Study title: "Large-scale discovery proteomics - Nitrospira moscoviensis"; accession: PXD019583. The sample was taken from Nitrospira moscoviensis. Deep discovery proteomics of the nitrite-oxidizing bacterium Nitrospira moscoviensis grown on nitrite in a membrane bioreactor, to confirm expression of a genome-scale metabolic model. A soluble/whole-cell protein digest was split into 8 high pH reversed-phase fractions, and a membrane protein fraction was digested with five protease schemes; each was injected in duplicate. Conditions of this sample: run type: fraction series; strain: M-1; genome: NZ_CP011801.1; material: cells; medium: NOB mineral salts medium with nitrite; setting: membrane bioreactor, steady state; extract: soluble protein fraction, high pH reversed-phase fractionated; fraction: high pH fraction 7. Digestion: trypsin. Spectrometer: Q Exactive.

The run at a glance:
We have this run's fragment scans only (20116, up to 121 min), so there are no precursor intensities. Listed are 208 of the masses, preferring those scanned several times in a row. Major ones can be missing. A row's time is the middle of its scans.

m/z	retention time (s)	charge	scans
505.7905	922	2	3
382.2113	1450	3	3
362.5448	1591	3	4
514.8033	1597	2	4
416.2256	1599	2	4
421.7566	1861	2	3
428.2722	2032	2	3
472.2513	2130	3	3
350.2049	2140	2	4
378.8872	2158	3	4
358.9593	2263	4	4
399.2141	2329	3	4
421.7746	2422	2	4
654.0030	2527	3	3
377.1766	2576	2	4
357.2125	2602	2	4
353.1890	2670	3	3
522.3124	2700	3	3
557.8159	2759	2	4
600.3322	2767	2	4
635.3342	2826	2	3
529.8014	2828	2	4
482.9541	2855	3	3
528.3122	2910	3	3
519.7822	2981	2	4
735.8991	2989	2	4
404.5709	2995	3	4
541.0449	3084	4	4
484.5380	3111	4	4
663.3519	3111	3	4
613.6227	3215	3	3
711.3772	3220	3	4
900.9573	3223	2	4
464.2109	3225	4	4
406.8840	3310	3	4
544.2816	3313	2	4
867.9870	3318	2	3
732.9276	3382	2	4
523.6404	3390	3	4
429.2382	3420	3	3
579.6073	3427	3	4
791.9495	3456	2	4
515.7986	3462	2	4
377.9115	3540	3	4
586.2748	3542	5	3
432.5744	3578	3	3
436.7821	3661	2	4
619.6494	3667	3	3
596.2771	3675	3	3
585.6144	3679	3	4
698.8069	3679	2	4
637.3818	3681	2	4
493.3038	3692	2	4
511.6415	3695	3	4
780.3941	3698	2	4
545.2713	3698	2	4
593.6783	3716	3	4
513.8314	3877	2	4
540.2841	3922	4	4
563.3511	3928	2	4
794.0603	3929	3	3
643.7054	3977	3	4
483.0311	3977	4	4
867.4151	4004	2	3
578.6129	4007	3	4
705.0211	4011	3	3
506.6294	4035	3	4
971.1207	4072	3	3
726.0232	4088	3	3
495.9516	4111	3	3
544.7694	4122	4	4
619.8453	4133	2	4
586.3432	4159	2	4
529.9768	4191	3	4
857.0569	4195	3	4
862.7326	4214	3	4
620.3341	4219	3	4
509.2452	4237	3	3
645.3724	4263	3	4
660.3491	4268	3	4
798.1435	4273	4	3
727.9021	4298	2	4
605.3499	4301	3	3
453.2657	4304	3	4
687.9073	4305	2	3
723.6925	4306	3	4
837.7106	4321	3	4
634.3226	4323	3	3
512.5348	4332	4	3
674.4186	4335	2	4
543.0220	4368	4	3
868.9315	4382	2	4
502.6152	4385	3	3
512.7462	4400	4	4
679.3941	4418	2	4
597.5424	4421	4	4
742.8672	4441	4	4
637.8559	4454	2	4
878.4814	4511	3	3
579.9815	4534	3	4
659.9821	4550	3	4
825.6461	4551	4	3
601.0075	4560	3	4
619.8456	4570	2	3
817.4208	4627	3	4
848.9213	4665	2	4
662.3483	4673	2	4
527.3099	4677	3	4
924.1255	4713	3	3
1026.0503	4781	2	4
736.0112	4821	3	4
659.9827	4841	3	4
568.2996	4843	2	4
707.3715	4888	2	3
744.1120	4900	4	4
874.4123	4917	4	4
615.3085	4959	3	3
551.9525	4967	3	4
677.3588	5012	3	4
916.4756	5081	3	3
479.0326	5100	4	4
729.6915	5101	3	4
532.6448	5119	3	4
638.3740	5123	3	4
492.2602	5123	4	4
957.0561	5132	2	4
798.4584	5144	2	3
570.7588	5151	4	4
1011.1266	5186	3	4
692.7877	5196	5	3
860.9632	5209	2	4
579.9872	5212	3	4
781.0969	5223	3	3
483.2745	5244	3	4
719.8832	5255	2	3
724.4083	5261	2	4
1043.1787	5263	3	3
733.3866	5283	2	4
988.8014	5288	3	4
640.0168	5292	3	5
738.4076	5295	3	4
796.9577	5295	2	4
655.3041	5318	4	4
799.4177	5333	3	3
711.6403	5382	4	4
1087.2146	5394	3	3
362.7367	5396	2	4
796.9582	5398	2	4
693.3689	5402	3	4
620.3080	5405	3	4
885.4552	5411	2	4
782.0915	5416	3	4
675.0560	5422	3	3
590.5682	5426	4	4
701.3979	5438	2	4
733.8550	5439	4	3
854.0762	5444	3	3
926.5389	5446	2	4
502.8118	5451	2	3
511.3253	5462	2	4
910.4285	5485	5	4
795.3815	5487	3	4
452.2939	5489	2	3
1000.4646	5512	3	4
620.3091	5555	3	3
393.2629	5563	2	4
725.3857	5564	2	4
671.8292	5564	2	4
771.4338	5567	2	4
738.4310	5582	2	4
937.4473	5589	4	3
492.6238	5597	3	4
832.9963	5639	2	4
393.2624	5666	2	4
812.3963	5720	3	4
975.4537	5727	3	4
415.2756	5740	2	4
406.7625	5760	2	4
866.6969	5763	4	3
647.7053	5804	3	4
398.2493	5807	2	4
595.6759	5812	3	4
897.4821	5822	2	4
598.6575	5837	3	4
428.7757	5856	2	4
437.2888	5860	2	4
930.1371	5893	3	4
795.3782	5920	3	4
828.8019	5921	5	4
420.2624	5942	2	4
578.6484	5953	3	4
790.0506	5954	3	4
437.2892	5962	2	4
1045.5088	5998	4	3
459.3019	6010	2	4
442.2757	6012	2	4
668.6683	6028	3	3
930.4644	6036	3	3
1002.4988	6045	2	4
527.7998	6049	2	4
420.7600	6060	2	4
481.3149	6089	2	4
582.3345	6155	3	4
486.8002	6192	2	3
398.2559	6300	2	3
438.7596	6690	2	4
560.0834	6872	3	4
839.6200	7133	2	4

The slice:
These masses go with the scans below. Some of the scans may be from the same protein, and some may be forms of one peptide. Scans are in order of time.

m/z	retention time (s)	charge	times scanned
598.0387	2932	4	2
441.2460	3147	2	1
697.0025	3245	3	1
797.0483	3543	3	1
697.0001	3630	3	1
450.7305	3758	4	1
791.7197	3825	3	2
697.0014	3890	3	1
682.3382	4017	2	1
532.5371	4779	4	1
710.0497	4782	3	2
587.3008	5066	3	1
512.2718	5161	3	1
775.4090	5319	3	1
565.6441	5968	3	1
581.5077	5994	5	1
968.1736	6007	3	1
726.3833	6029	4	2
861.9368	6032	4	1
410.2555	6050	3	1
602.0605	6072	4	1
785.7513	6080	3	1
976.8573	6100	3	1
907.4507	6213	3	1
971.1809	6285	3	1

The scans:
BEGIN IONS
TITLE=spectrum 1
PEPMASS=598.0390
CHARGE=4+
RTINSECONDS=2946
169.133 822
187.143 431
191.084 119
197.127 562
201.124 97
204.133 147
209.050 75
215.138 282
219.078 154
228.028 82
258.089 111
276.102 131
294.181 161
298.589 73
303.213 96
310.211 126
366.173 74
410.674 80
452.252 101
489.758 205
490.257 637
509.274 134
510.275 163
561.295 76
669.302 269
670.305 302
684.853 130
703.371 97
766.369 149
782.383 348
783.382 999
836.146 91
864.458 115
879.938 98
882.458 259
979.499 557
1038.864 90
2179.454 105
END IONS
Fragment assignments: {"y2": 204.133, "y5": 561.295, "y7": 703.371, "y15²⁺": 766.369, "y18²⁺": 879.938, "b2": 219.078, "b3": 276.102, "b3-H2O": 258.089, "b8-H2O": 670.305, "a2": 191.084}
Sequence: MSGLGGQGAVTAAHVMAM[Oxidation]AANKDGK
Reliability: tentative
Also possible: MSGLGGQGAVTAAHVM[Oxidation]AMAANKDGK - tentative
Protein: Pyruvate:ferredoxin oxidoreductase gamma subunit (porC, A0A0K2G9G6)

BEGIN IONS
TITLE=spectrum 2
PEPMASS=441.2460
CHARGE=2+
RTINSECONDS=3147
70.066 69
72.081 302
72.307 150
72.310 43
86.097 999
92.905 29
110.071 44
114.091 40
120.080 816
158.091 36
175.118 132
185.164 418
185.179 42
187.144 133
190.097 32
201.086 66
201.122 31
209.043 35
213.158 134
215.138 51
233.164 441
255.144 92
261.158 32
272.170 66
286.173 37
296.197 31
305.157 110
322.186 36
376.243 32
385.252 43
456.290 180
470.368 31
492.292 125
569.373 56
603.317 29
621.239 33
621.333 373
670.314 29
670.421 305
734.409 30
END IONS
Fragment assignments: {"y1": 175.118, "y2": 322.186, "y4": 492.292, "y5": 621.333, "y6": 734.409, "b2": 261.158, "y1-NH3": 158.091, "y2-NH3": 305.157, "y5-H2O": 603.317, "a2": 233.164, "internal-EA": 201.086, "Imm-V": 72.081, "Imm-L/I": 86.097, "Imm-F": 120.080}
Sequence: FIEAVFR
Reliability: firm
Also possible: none
Protein: DNA-binding transcriptional regulator, tetR-type (NITMOv2_4232, A0A0K2GI50)
Looks chimeric with: LVTLALPR, charge 2, m/z 441.79; its peaks: b2 213.158, y2 272.170, y3 385.252, y4 456.290, y5 569.373, y6 670.421

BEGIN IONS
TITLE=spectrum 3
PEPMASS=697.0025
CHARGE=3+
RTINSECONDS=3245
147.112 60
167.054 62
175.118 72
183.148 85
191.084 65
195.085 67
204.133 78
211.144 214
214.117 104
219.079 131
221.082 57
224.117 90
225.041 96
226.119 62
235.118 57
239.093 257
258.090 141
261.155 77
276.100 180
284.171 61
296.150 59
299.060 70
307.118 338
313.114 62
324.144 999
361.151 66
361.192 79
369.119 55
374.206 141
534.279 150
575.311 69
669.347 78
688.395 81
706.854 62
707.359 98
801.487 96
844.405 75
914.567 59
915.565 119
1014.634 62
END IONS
Fragment assignments: {"y1": 147.112, "y2": 261.155, "y5": 534.279, "b2": 219.079, "b3": 276.100, "b3-H2O": 258.090, "a2": 191.084}
Sequence: MSGLGGQGAVTAAHVM[Oxidation]AMAANK
Reliability: fair
Also possible: MSGLGGQGAVTAAHVMAM[Oxidation]AANK - speculative
Protein: Pyruvate:ferredoxin oxidoreductase gamma subunit (porC, A0A0K2G9G6)

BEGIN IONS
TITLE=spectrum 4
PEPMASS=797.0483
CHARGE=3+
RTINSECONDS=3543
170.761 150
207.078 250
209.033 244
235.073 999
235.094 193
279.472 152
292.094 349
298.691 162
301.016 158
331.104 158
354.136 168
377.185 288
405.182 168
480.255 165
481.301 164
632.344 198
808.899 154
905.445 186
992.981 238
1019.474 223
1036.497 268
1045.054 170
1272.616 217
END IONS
Fragment assignments: {"y6": 632.344, "y9": 905.445, "y10": 1036.497, "y12": 1272.616, "y21²⁺": 992.981, "b2": 235.073, "b3": 292.094, "b4": 405.182, "y10-NH3": 1019.474, "a2": 207.078, "a4": 377.185}
Sequence: M[Oxidation]SGLGGQGAVTAAHVMAMAANKDGK
Reliability: good
Also possible: none
Protein: Pyruvate:ferredoxin oxidoreductase gamma subunit (porC, A0A0K2G9G6)

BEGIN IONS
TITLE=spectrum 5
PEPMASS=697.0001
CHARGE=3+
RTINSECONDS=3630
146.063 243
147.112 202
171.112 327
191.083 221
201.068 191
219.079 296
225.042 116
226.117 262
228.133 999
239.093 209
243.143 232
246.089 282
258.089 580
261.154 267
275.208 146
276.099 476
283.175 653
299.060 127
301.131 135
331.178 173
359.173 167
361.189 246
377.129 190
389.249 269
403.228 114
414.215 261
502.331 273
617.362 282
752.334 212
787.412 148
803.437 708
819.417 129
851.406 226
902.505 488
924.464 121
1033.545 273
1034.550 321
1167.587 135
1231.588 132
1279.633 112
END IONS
Fragment assignments: {"y1": 147.112, "y2": 261.154, "y4": 403.228, "y7": 752.334, "y8": 851.406, "y12": 1231.588, "b2": 219.079, "b3": 276.099, "y2-H2O": 243.143, "y8-CH4SO": 787.412, "y9-CH4SO": 924.464, "y12-CH4SO": 1167.587, "b2-H2O": 201.068, "b3-H2O": 258.089, "a2": 191.083}
Sequence: MSGLGGQGAVTAAHVMAM[Oxidation]AANK
Reliability: tentative
Also possible: MSGLGGQGAVTAAHVM[Oxidation]AMAANK - speculative
Protein: Pyruvate:ferredoxin oxidoreductase gamma subunit (porC, A0A0K2G9G6)
Looks chimeric with: LGGMMVWDLNKK, charge 2, m/z 696.36; its peaks: b2 171.112, b3 228.133, y2 275.208, b4 359.173, y3 389.249, y4 502.331, y5 617.362, y6 803.437, y7 902.505, y8 1033.545

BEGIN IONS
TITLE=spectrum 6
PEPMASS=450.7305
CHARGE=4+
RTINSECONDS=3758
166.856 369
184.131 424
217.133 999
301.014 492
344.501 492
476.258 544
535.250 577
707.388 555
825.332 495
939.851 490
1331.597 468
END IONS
Fragment assignments: {"y6": 707.388, "y8²⁺": 476.258, "b5": 535.250}
Sequence: DGKFSISNPFFGAEKR
Reliability: tentative
Also possible: none
Protein: Pyruvate:ferredoxin oxidoreductase gamma subunit (porC, A0A0K2G9G6), if the peptide is right

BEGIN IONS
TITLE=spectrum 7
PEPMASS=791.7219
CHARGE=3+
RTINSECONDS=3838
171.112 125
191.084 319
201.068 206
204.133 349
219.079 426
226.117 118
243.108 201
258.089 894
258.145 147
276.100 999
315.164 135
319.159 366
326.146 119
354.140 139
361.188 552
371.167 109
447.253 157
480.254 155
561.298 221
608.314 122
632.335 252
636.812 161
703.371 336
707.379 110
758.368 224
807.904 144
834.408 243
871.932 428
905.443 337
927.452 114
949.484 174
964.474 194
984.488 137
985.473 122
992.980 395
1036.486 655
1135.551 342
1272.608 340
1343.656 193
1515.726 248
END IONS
Against scan 4, this peptide measures about 15.98 Da lighter. Recurring here: scan 4's y6, y9, y10, y12 and y21²⁺.
Fragment assignments: {"y2": 204.133, "y3": 319.159, "y4": 447.253, "y5": 561.298, "y6": 632.335, "y7": 703.371, "y8": 834.408, "y9": 905.443, "y10": 1036.486, "y11": 1135.551, "y12": 1272.608, "y12²⁺": 636.812, "y13": 1343.656, "y15": 1515.726, "y15²⁺": 758.368, "y16²⁺": 807.904, "y18²⁺": 871.932, "y20²⁺": 964.474, "y21²⁺": 992.980, "b2": 219.079, "b3": 276.100, "y19-NH3²⁺": 927.452, "b2-H2O": 201.068, "b3-H2O": 258.089, "b4-H2O": 371.167, "a2": 191.084, "internal-GL": 171.112, "internal-GGQ": 243.108, "internal-SGL": 258.145, "internal-SGLG": 315.164}
Sequence: MSGLGGQGAVTAAHVMAMAANKDGK
Reliability: good
Also possible: none
Protein: Pyruvate:ferredoxin oxidoreductase gamma subunit (porC, A0A0K2G9G6)

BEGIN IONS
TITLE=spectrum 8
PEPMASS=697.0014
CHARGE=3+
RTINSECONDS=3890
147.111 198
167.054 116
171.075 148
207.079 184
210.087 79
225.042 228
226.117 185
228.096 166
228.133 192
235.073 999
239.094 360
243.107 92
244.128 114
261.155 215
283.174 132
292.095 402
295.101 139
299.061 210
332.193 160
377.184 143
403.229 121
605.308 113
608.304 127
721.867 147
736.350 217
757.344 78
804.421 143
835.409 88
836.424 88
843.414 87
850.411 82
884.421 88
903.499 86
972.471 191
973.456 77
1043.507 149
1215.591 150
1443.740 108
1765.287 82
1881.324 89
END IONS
Against scan 4, the neutral mass is about 300.14 Da lighter. The peaks in common include scan 4's b2 and b3. Moved by the same mass: that scan's y9 to 605.308 (y6 here), y10 to 736.350 (y7 here), y12 to 972.471 (y9 here).
Fragment assignments: {"y1": 147.111, "y2": 261.155, "y3": 332.193, "y4": 403.229, "y6": 605.308, "y7": 736.350, "y8": 835.409, "y9": 972.471, "y10": 1043.507, "y12": 1215.591, "y12²⁺": 608.304, "y15²⁺": 721.867, "b2": 235.073, "b3": 292.095, "y2-NH3": 244.128, "b2-CH4SO": 171.075, "b3-CH4SO": 228.096, "a2": 207.079, "internal-GLG": 228.133, "internal-GGQ": 243.107}
Sequence: M[Oxidation]SGLGGQGAVTAAHVMAMAANK
Reliability: firm
Also possible: none
Protein: Pyruvate:ferredoxin oxidoreductase gamma subunit (porC, A0A0K2G9G6)

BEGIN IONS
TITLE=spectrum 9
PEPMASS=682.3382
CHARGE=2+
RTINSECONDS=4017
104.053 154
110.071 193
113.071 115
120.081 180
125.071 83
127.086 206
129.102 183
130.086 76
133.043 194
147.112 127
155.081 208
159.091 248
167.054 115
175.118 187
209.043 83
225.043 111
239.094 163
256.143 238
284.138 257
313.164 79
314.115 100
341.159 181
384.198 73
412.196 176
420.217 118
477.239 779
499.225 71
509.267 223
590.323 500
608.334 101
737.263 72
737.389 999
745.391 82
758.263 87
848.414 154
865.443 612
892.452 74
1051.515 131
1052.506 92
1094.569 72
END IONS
Fragment assignments: {"y1": 175.118, "y4": 420.217, "y5": 477.239, "y6": 590.323, "y7": 737.389, "y8": 865.443, "y9": 1051.515, "b5": 499.225, "y8-NH3": 848.414, "internal-GP-CO": 127.086, "internal-GP": 155.081, "internal-PW-CO": 256.143, "internal-PW": 284.138, "internal-GPW": 341.159, "internal-PWQ": 412.196, "Imm-F": 120.081, "Imm-W": 159.091}
Sequence: ASGPWQFIGSTGR
Reliability: firm
Also possible: none
Protein: Transglycosylase SLT domain-containing protein (NITMOv2_0412, A0A0K2G7B5)

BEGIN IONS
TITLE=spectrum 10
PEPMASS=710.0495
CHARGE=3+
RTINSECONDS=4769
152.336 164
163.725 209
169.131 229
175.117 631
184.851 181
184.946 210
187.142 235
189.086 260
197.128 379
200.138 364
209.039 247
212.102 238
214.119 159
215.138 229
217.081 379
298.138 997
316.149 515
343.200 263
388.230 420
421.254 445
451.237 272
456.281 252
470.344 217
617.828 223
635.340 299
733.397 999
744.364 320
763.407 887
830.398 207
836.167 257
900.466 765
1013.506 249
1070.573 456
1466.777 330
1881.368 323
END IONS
Fragment assignments: {"y1": 175.117, "y3": 421.254, "y7": 763.407, "y8": 900.466, "y10": 1070.573, "y12²⁺": 635.340, "y14²⁺": 733.397, "b2": 217.081, "b3": 316.149, "b3-H2O": 298.138, "a2": 189.086, "internal-PV-CO": 169.131, "internal-PV": 197.128, "internal-AK": 200.138}
Sequence: DTVFAKPVAQGLHGLGDVFR via the M+1 peak
Reliability: good
Also possible: none
Protein: DNA-binding transcriptional regulator, tetR-type (NITMOv2_4232, A0A0K2GI50)

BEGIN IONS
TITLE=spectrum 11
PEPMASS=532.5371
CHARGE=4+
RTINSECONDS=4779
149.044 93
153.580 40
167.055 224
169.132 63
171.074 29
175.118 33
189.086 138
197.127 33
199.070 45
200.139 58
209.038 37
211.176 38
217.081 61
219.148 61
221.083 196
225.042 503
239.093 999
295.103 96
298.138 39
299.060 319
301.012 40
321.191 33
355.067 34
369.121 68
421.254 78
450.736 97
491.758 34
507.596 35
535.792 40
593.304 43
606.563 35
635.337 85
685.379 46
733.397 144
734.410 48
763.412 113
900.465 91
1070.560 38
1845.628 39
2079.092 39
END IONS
Fragment assignments: {"y1": 175.118, "y3": 421.254, "y5": 593.304, "y7": 763.412, "y8": 900.465, "y8²⁺": 450.736, "y10": 1070.560, "y10²⁺": 535.792, "y12²⁺": 635.337, "y14²⁺": 733.397, "b2": 217.081, "b2-H2O": 199.070, "b3-H2O": 298.138, "a2": 189.086}
Sequence: DTVFAKPVAQGLHGLGDVFR
Reliability: good
Also possible: none
Protein: DNA-binding transcriptional regulator, tetR-type (NITMOv2_4232, A0A0K2GI50)

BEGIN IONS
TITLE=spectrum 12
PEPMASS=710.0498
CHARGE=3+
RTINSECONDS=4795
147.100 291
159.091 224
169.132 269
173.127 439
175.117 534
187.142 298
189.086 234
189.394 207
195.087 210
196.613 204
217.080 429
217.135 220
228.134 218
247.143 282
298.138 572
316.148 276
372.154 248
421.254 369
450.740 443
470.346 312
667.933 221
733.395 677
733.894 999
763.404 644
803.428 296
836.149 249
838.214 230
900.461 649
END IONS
Fragment assignments: {"y1": 175.117, "y3": 421.254, "y7": 763.404, "y8": 900.461, "y8²⁺": 450.740, "y14²⁺": 733.395, "b2": 217.080, "b3": 316.148, "b3-H2O": 298.138, "a2": 189.086, "internal-HG": 195.087, "internal-GLG": 228.134, "internal-VF": 247.143, "y14²⁺ M+1": 733.894}
Sequence: DTVFAKPVAQGLHGLGDVFR via the M+1 peak
Reliability: good
Also possible: none
Protein: DNA-binding transcriptional regulator, tetR-type (NITMOv2_4232, A0A0K2GI50)

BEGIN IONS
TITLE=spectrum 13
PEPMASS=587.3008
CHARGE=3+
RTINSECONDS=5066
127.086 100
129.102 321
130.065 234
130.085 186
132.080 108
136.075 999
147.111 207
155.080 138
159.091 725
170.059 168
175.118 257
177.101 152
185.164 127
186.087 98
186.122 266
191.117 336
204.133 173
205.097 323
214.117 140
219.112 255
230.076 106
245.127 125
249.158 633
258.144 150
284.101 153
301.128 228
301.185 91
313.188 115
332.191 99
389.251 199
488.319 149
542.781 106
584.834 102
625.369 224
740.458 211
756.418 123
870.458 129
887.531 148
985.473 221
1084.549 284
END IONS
Fragment assignments: {"y1": 175.118, "y3": 389.251, "y4": 488.319, "y5": 625.369, "y5²⁺": 313.188, "y6": 756.418, "y7": 870.458, "y8": 985.473, "y9": 1084.549, "y9²⁺": 542.781, "y3-H2O²⁺": 186.122, "a2": 249.158, "internal-NV": 214.117, "internal-DN": 230.076, "internal-WN": 301.128, "Imm-Y": 136.075, "Imm-W": 159.091}
Sequence: YLWNVVDNMHVTLR
Reliability: firm
Also possible: none
Protein: Uncharacterized protein (NITMOv2_3515, A0A0K2GH28)

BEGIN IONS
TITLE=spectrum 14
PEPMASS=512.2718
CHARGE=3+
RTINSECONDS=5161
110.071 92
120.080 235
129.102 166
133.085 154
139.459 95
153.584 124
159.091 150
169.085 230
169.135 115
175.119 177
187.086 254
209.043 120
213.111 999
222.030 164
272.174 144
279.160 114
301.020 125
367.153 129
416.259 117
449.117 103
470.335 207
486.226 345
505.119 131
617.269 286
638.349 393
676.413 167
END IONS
Fragment assignments: {"y1": 175.119, "y3": 416.259, "y5": 676.413, "b4": 486.226, "b5": 617.269, "b2-NH3²⁺": 120.080}
Sequence: RVDDMIELFQLR
Reliability: good
Also possible: none
Protein: Molybdate ABC transporter, ATP-binding protein (modC, A0A0K2GAG6)

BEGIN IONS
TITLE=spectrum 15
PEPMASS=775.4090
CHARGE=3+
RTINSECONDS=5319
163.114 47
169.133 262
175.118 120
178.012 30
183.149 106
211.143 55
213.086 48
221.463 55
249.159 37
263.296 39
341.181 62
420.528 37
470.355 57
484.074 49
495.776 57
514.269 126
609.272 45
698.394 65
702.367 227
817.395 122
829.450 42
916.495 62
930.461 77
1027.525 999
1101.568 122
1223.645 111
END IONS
Fragment assignments: {"y1": 175.118, "y5": 702.367, "y6": 817.395, "y7": 930.461, "y8": 1027.525, "y8²⁺": 514.269, "y10": 1223.645, "b2": 211.143, "b6": 698.394, "b8": 916.495, "b10": 1101.568, "b6-NH3²⁺": 341.181, "a2": 183.149, "internal-PD": 213.086}
Sequence: LPDKLMFAGQPVPLDNWQVR
Reliability: good
Also possible: none
Protein: Transglycosylase SLT domain-containing protein (NITMOv2_0412, A0A0K2G7B5)

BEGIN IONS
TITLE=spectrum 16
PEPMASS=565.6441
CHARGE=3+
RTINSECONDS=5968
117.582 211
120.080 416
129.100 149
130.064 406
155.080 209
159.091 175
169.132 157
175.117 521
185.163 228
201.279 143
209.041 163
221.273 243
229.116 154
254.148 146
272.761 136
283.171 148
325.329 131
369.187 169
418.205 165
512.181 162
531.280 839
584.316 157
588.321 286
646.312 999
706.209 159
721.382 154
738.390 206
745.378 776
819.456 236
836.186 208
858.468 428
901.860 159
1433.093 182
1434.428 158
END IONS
Fragment assignments: {"y1": 175.117, "y3": 418.205, "y4": 531.280, "y5": 646.312, "y6": 745.378, "y7": 858.468, "b6": 584.316, "b8": 738.390, "b9-H2O": 819.456, "internal-GP": 155.080, "internal-DL": 229.116, "internal-PGV": 254.148, "Imm-W": 159.091}
Sequence: WGLGLGPGVLVDLQDR
Reliability: firm
Also possible: none
Protein: Uncharacterized protein (NITMOv2_1173, A0A0K2G9R6)

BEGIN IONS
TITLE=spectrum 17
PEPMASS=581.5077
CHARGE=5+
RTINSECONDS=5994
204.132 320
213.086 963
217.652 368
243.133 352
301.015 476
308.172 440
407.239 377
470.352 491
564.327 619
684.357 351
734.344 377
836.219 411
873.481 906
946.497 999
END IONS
Fragment assignments: {"y2": 204.132, "y8": 873.481, "b6": 734.344, "b8": 946.497, "y12-H2O²⁺": 684.357}
Sequence: IYDRGELVFPDVIEVFHPQVITMGK via the M+1 peak
Reliability: tentative
Also possible: none
Protein: Pyruvate:ferredoxin oxidoreductase gamma subunit (porC, A0A0K2G9G6), if the peptide is right

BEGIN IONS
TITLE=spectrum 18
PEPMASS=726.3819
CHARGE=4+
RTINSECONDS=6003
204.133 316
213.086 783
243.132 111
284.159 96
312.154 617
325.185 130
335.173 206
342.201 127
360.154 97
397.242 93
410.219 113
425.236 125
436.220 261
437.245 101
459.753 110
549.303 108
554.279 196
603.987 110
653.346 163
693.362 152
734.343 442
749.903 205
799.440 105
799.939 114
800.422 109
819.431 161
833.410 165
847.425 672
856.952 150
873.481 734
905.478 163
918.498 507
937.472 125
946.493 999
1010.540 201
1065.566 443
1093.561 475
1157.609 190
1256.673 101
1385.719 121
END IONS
Fragment assignments: {"y2": 204.133, "y3": 335.173, "y4": 436.220, "y5": 549.303, "y8": 873.481, "y8²⁺": 437.245, "y9": 1010.540, "y10": 1157.609, "y11": 1256.673, "y12": 1385.719, "y12²⁺": 693.362, "y13²⁺": 749.903, "y14²⁺": 799.440, "y15²⁺": 856.952, "y16²⁺": 905.478, "y16³⁺": 603.987, "b6": 734.343, "b7": 847.425, "b8": 946.493, "b9": 1093.561, "a7": 819.431, "a8": 918.498, "a9": 1065.566, "internal-PD": 213.086, "internal-EL": 243.132, "internal-PDV": 312.154, "internal-PQV": 325.185, "internal-ELV": 342.201, "internal-FPD": 360.154, "internal-PDVI": 425.236, "internal-PDVIE": 554.279, "internal-PDVIEV": 653.346, "y14²⁺ M+1": 799.939}
Sequence: IYDRGELVFPDVIEVFHPQVITMGK
Reliability: firm
Also possible: none
Protein: Pyruvate:ferredoxin oxidoreductase gamma subunit (porC, A0A0K2G9G6)

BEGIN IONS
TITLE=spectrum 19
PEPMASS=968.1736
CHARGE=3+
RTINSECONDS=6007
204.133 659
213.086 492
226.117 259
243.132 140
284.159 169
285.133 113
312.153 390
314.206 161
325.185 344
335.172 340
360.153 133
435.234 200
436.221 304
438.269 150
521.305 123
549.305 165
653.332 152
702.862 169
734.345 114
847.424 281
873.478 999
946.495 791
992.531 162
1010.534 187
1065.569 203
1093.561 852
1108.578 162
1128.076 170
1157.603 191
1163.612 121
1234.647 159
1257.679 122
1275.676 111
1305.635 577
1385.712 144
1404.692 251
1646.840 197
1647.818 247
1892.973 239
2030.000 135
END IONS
The same neutral mass as scan 18, in a different charge state and at about the same time. Shared peaks include that scan's y2, y3, y4, y5, y8, y9, y10 and y12.
Fragment assignments: {"y2": 204.133, "y3": 335.172, "y4": 436.221, "y5": 549.305, "y8": 873.478, "y9": 1010.534, "y10": 1157.603, "y12": 1385.712, "b6": 734.345, "b7": 847.424, "b8": 946.495, "b9": 1093.561, "b11": 1305.635, "b11²⁺": 653.332, "b12": 1404.692, "b12²⁺": 702.862, "b14": 1646.840, "b16": 1892.973, "b17": 2030.000, "b19²⁺": 1128.076, "y9-H2O": 992.531, "b22-H2O²⁺": 1275.676, "a9": 1065.569, "internal-PD": 213.086, "internal-PQ": 226.117, "internal-EL": 243.132, "internal-FH": 285.133, "internal-PDV": 312.153, "internal-VIT": 314.206, "internal-PQV": 325.185, "internal-FPD": 360.153, "internal-PQVI": 438.269}
Sequence: IYDRGELVFPDVIEVFHPQVITMGK
Reliability: firm
Also possible: none
Protein: Pyruvate:ferredoxin oxidoreductase gamma subunit (porC, A0A0K2G9G6)

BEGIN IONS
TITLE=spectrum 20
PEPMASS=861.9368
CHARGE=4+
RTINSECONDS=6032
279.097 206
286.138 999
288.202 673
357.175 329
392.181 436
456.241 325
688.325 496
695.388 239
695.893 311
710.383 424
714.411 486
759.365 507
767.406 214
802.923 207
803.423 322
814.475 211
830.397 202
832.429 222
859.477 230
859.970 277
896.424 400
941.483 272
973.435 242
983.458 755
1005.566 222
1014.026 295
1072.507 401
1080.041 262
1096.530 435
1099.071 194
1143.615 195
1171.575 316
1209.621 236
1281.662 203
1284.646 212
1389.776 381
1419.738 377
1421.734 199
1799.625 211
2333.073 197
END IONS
Fragment assignments: {"y6": 688.325, "y7": 759.365, "y8": 896.424, "y9": 983.458, "y10": 1096.530, "y11": 1209.621, "y13": 1419.738, "y13²⁺": 710.383, "y14²⁺": 767.406, "y15²⁺": 802.923, "y16²⁺": 859.477, "y19²⁺": 1080.041, "b9": 973.435, "b10": 1072.507, "b11": 1171.575, "b12": 1284.646, "internal-YD": 279.097, "internal-ADV": 286.138, "internal-LYD": 392.181, "y15²⁺ M+1": 803.423}
Sequence: GKEC[Carbamidomethyl]LAQADVVLYDYLANPLLLSHAPESAER via the M+2 peak
Reliability: good
Also possible: none
Protein: uroporphyrinogen-III C-methyltransferase (hemD, A0A0K2GBE6)

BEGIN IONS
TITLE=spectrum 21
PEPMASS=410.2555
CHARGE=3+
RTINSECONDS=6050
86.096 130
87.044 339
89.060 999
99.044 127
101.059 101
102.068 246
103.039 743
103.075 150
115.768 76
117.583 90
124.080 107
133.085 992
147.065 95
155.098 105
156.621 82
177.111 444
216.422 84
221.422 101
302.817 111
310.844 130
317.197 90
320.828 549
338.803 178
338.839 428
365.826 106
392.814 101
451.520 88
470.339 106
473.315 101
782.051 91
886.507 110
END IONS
Fragment assignments: nothing assigned
Sequence: no reliable match

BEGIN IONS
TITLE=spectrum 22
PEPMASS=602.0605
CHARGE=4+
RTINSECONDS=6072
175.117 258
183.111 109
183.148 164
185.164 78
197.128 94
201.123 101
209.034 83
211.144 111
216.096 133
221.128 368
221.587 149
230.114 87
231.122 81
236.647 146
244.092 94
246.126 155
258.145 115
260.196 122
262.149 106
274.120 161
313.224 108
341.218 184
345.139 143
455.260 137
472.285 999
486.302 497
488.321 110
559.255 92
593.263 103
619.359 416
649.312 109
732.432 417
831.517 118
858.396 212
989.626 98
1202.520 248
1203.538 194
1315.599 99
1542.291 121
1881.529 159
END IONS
Fragment assignments: {"y1": 175.117, "y2": 262.149, "y4": 472.285, "y4²⁺": 236.647, "y5": 619.359, "y6": 732.432, "y7": 831.517, "b7": 858.396, "b10": 1202.520, "b11": 1315.599, "y4-NH3": 455.260, "b10-NH3²⁺": 593.263, "b11-H2O²⁺": 649.312, "a2": 221.128, "internal-LS-H2O": 183.111, "internal-PL-CO": 183.148, "internal-LS": 201.123, "internal-PL": 211.144, "internal-QD-CO": 216.096, "internal-TQ": 230.114, "internal-QD": 244.092, "internal-SAV": 258.145, "internal-TQD": 345.139}
Sequence: TFTEHEITQDLTSAVLFPLSR
Reliability: good
Also possible: none
Protein: Uncharacterized protein (NITMOv2_1173, A0A0K2G9R6)

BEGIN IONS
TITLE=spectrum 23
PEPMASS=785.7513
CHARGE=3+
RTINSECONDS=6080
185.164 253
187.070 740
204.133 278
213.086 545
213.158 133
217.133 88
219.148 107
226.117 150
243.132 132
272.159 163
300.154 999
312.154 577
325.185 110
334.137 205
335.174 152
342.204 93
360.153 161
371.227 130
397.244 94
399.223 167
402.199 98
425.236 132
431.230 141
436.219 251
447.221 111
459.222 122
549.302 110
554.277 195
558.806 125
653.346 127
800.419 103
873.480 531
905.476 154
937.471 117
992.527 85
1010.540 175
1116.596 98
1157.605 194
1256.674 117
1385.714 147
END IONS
Compared with scan 18, the neutral mass is about 547.27 Da lighter. Shared peaks include scan 18's y4, y5, y8, y9, y10, y11, y12 and y16²⁺. Moved by the same mass: that scan's b6 to 187.070 (b2 here), b7 to 300.154 (b3 here), b8 to 399.223 (b4 here).
Fragment assignments: {"y2": 204.133, "y3": 335.174, "y4": 436.219, "y5": 549.302, "y8": 873.480, "y9": 1010.540, "y10": 1157.605, "y11": 1256.674, "y12": 1385.714, "y16²⁺": 905.476, "b2": 187.070, "b3": 300.154, "b4": 399.223, "y9-H2O": 992.527, "a3": 272.159, "a4": 371.227, "internal-LV-CO": 185.164, "internal-PD": 213.086, "internal-LV": 213.158, "internal-PQ": 226.117, "internal-EL": 243.132, "internal-PDV": 312.154, "internal-PQV": 325.185, "internal-FPD": 360.153, "internal-PDVI": 425.236, "internal-VFPD": 459.222, "internal-PDVIE": 554.277, "internal-PDVIEV": 653.346}
Sequence: GELVFPDVIEVFHPQVITMGK
Reliability: firm
Also possible: none
Protein: Pyruvate:ferredoxin oxidoreductase gamma subunit (porC, A0A0K2G9G6)

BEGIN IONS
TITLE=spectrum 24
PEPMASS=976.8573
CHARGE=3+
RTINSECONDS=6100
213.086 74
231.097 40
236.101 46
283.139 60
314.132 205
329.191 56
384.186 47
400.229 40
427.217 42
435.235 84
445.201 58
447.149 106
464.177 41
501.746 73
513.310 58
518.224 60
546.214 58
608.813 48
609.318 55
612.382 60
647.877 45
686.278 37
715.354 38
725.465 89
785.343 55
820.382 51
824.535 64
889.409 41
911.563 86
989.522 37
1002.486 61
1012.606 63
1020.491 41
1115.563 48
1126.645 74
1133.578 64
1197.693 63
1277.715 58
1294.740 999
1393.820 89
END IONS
Fragment assignments: {"y3": 329.191, "y4": 400.229, "y5": 513.310, "y6": 612.382, "y7": 725.465, "y8": 824.535, "y9": 911.563, "y10": 1012.606, "y11": 1126.645, "y12": 1197.693, "y13": 1294.740, "y13²⁺": 647.877, "y14": 1393.820, "b4": 464.177, "b8": 820.382, "b10": 1020.491, "b11": 1133.578, "y13-NH3": 1277.715, "b4-NH3": 447.149, "b5-NH3": 546.214, "b9-H2O": 889.409, "b10-H2O": 1002.486, "b11-H2O": 1115.563, "internal-TE-H2O": 213.086, "internal-TE": 231.097, "internal-PAN": 283.139, "internal-PANT": 384.186}
Sequence: QGYDVGTVSLLTETAVPANTSVLVLAGPR
Reliability: firm
Also possible: none
Protein: Uncharacterized protein (NITMOv2_1173, A0A0K2G9R6)

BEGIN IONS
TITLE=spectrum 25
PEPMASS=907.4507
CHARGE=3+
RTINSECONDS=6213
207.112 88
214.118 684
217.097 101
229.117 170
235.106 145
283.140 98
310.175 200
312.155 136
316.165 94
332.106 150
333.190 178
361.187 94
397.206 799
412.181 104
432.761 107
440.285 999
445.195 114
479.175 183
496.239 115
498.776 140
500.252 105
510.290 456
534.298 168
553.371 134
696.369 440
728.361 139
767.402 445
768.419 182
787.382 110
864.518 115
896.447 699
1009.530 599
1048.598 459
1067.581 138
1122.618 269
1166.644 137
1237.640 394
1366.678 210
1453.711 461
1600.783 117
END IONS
Fragment assignments: nothing assigned
Sequence: ERIEYEFYQFLEDQGESIILAK
Reliability: tentative
Also possible: SDLFKGVGEGGSTVVWMSHGDRIER via the M+1 peak - speculative
Protein: Transglycosylase SLT domain-containing protein (NITMOv2_0412, A0A0K2G7B5), if the peptide is right

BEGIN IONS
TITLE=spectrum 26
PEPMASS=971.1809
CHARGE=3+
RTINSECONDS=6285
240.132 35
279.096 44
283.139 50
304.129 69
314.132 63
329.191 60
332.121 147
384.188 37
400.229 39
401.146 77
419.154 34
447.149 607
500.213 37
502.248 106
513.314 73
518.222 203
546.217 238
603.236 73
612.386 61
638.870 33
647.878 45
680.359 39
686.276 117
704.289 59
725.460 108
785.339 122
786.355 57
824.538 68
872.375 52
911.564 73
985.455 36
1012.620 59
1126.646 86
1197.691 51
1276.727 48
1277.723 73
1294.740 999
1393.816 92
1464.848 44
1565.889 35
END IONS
Relative to scan 24, this peptide measures about 17.03 Da lighter. Recurring here: scan 24's y8, y9, y10, y11, y12, y13, y13²⁺ and y14. Moved by the same mass: scan 24's b4 to 447.149.
Fragment assignments: {"y3": 329.191, "y4": 400.229, "y5": 513.314, "y6": 612.386, "y7": 725.460, "y8": 824.538, "y9": 911.564, "y10": 1012.620, "y11": 1126.646, "y12": 1197.691, "y13": 1294.740, "y13²⁺": 647.878, "y14": 1393.816, "y15": 1464.848, "y16": 1565.889, "b3": 332.121, "b4": 447.149, "b5": 546.217, "b6": 603.236, "b7": 704.289, "y13-H2O": 1276.727, "y13-NH3": 1277.723, "y13-H2O²⁺": 638.870, "b7-H2O": 686.276, "b8-H2O": 785.339, "b9-H2O": 872.375, "b10-H2O": 985.455, "a3": 304.129, "a4": 419.154, "a5": 518.222, "internal-YD": 279.096, "internal-PAN": 283.139, "internal-PANT": 384.188}
Sequence: [Gln->pyro-Glu]-QGYDVGTVSLLTETAVPANTSVLVLAGPR
Reliability: firm
Also possible: none
Protein: Uncharacterized protein (NITMOv2_1173, A0A0K2G9R6)

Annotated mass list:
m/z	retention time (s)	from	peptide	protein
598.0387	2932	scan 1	MSGLGGQGAVTAAHVMAM[Oxidation]AANKDGK (site uncertain)	porC
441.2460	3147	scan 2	FIEAVFR	DNA-binding transcriptional regulator, tetR-type (A0A0K2GI50)
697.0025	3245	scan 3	MSGLGGQGAVTAAHVM[Oxidation]AMAANK (site uncertain)	porC
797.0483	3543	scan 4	M[Oxidation]SGLGGQGAVTAAHVMAMAANKDGK	porC
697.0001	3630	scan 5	MSGLGGQGAVTAAHVMAM[Oxidation]AANK (site uncertain)	porC
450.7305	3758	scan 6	DGKFSISNPFFGAEKR (uncertain)	porC, if the peptide is right
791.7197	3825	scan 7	MSGLGGQGAVTAAHVMAMAANKDGK	porC
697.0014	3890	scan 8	M[Oxidation]SGLGGQGAVTAAHVMAMAANK	porC
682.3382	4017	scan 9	ASGPWQFIGSTGR	Transglycosylase SLT domain-containing protein (A0A0K2G7B5)
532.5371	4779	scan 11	DTVFAKPVAQGLHGLGDVFR	DNA-binding transcriptional regulator, tetR-type (A0A0K2GI50)
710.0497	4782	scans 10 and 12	DTVFAKPVAQGLHGLGDVFR via the M+1 peak	DNA-binding transcriptional regulator, tetR-type (A0A0K2GI50)
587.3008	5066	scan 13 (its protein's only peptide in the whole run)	YLWNVVDNMHVTLR	Uncharacterized protein (A0A0K2GH28) (rests on one peptide)
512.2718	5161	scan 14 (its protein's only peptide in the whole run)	RVDDMIELFQLR	modC (rests on one peptide)
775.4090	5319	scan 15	LPDKLMFAGQPVPLDNWQVR	Transglycosylase SLT domain-containing protein (A0A0K2G7B5)
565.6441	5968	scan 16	WGLGLGPGVLVDLQDR	Uncharacterized protein (A0A0K2G9R6)
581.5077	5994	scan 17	IYDRGELVFPDVIEVFHPQVITMGK via the M+1 peak (uncertain)	porC, if the peptide is right
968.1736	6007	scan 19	IYDRGELVFPDVIEVFHPQVITMGK	porC
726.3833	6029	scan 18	IYDRGELVFPDVIEVFHPQVITMGK	porC
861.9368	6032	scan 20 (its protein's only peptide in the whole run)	GKEC[Carbamidomethyl]LAQADVVLYDYLANPLLLSHAPESAER via the M+2 peak	hemD (rests on one peptide)
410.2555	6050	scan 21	unlabelled	-
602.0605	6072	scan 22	TFTEHEITQDLTSAVLFPLSR	Uncharacterized protein (A0A0K2G9R6)
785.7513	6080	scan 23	GELVFPDVIEVFHPQVITMGK	porC
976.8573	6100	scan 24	QGYDVGTVSLLTETAVPANTSVLVLAGPR	Uncharacterized protein (A0A0K2G9R6)
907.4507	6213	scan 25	ERIEYEFYQFLEDQGESIILAK (only a guess)	Transglycosylase SLT domain-containing protein (A0A0K2G7B5), if the peptide is right
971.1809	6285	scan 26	[Gln->pyro-Glu]-QGYDVGTVSLLTETAVPANTSVLVLAGPR	Uncharacterized protein (A0A0K2G9R6)

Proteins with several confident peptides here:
- Scans 1, 3, 4, 5, 7, 8, 18, 19 and 23: 4 peptides of Pyruvate:ferredoxin oxidoreductase gamma subunit (porC, A0A0K2G9G6). These scans cover residues 10-34 and 62-86 of its 235 residues. Scans 6 and 17 may belong here too.
- Scans 2, 10, 11 and 12: 2 peptides of DNA-binding transcriptional regulator, tetR-type (NITMOv2_4232, A0A0K2GI50). These scans cover residues 85-91 and 119-138 of its 195 residues.
- Scans 9 and 15: 2 peptides of Transglycosylase SLT domain-containing protein (NITMOv2_0412, A0A0K2G7B5). These scans cover residues 81-100 and 164-176 of its 352 residues. Scan 25 may belong here too.
- Scans 16, 22, 24 and 26: 3 peptides of Uncharacterized protein (NITMOv2_1173, A0A0K2G9R6). These scans cover residues 238-266, 306-321 and 334-354 of its 507 residues.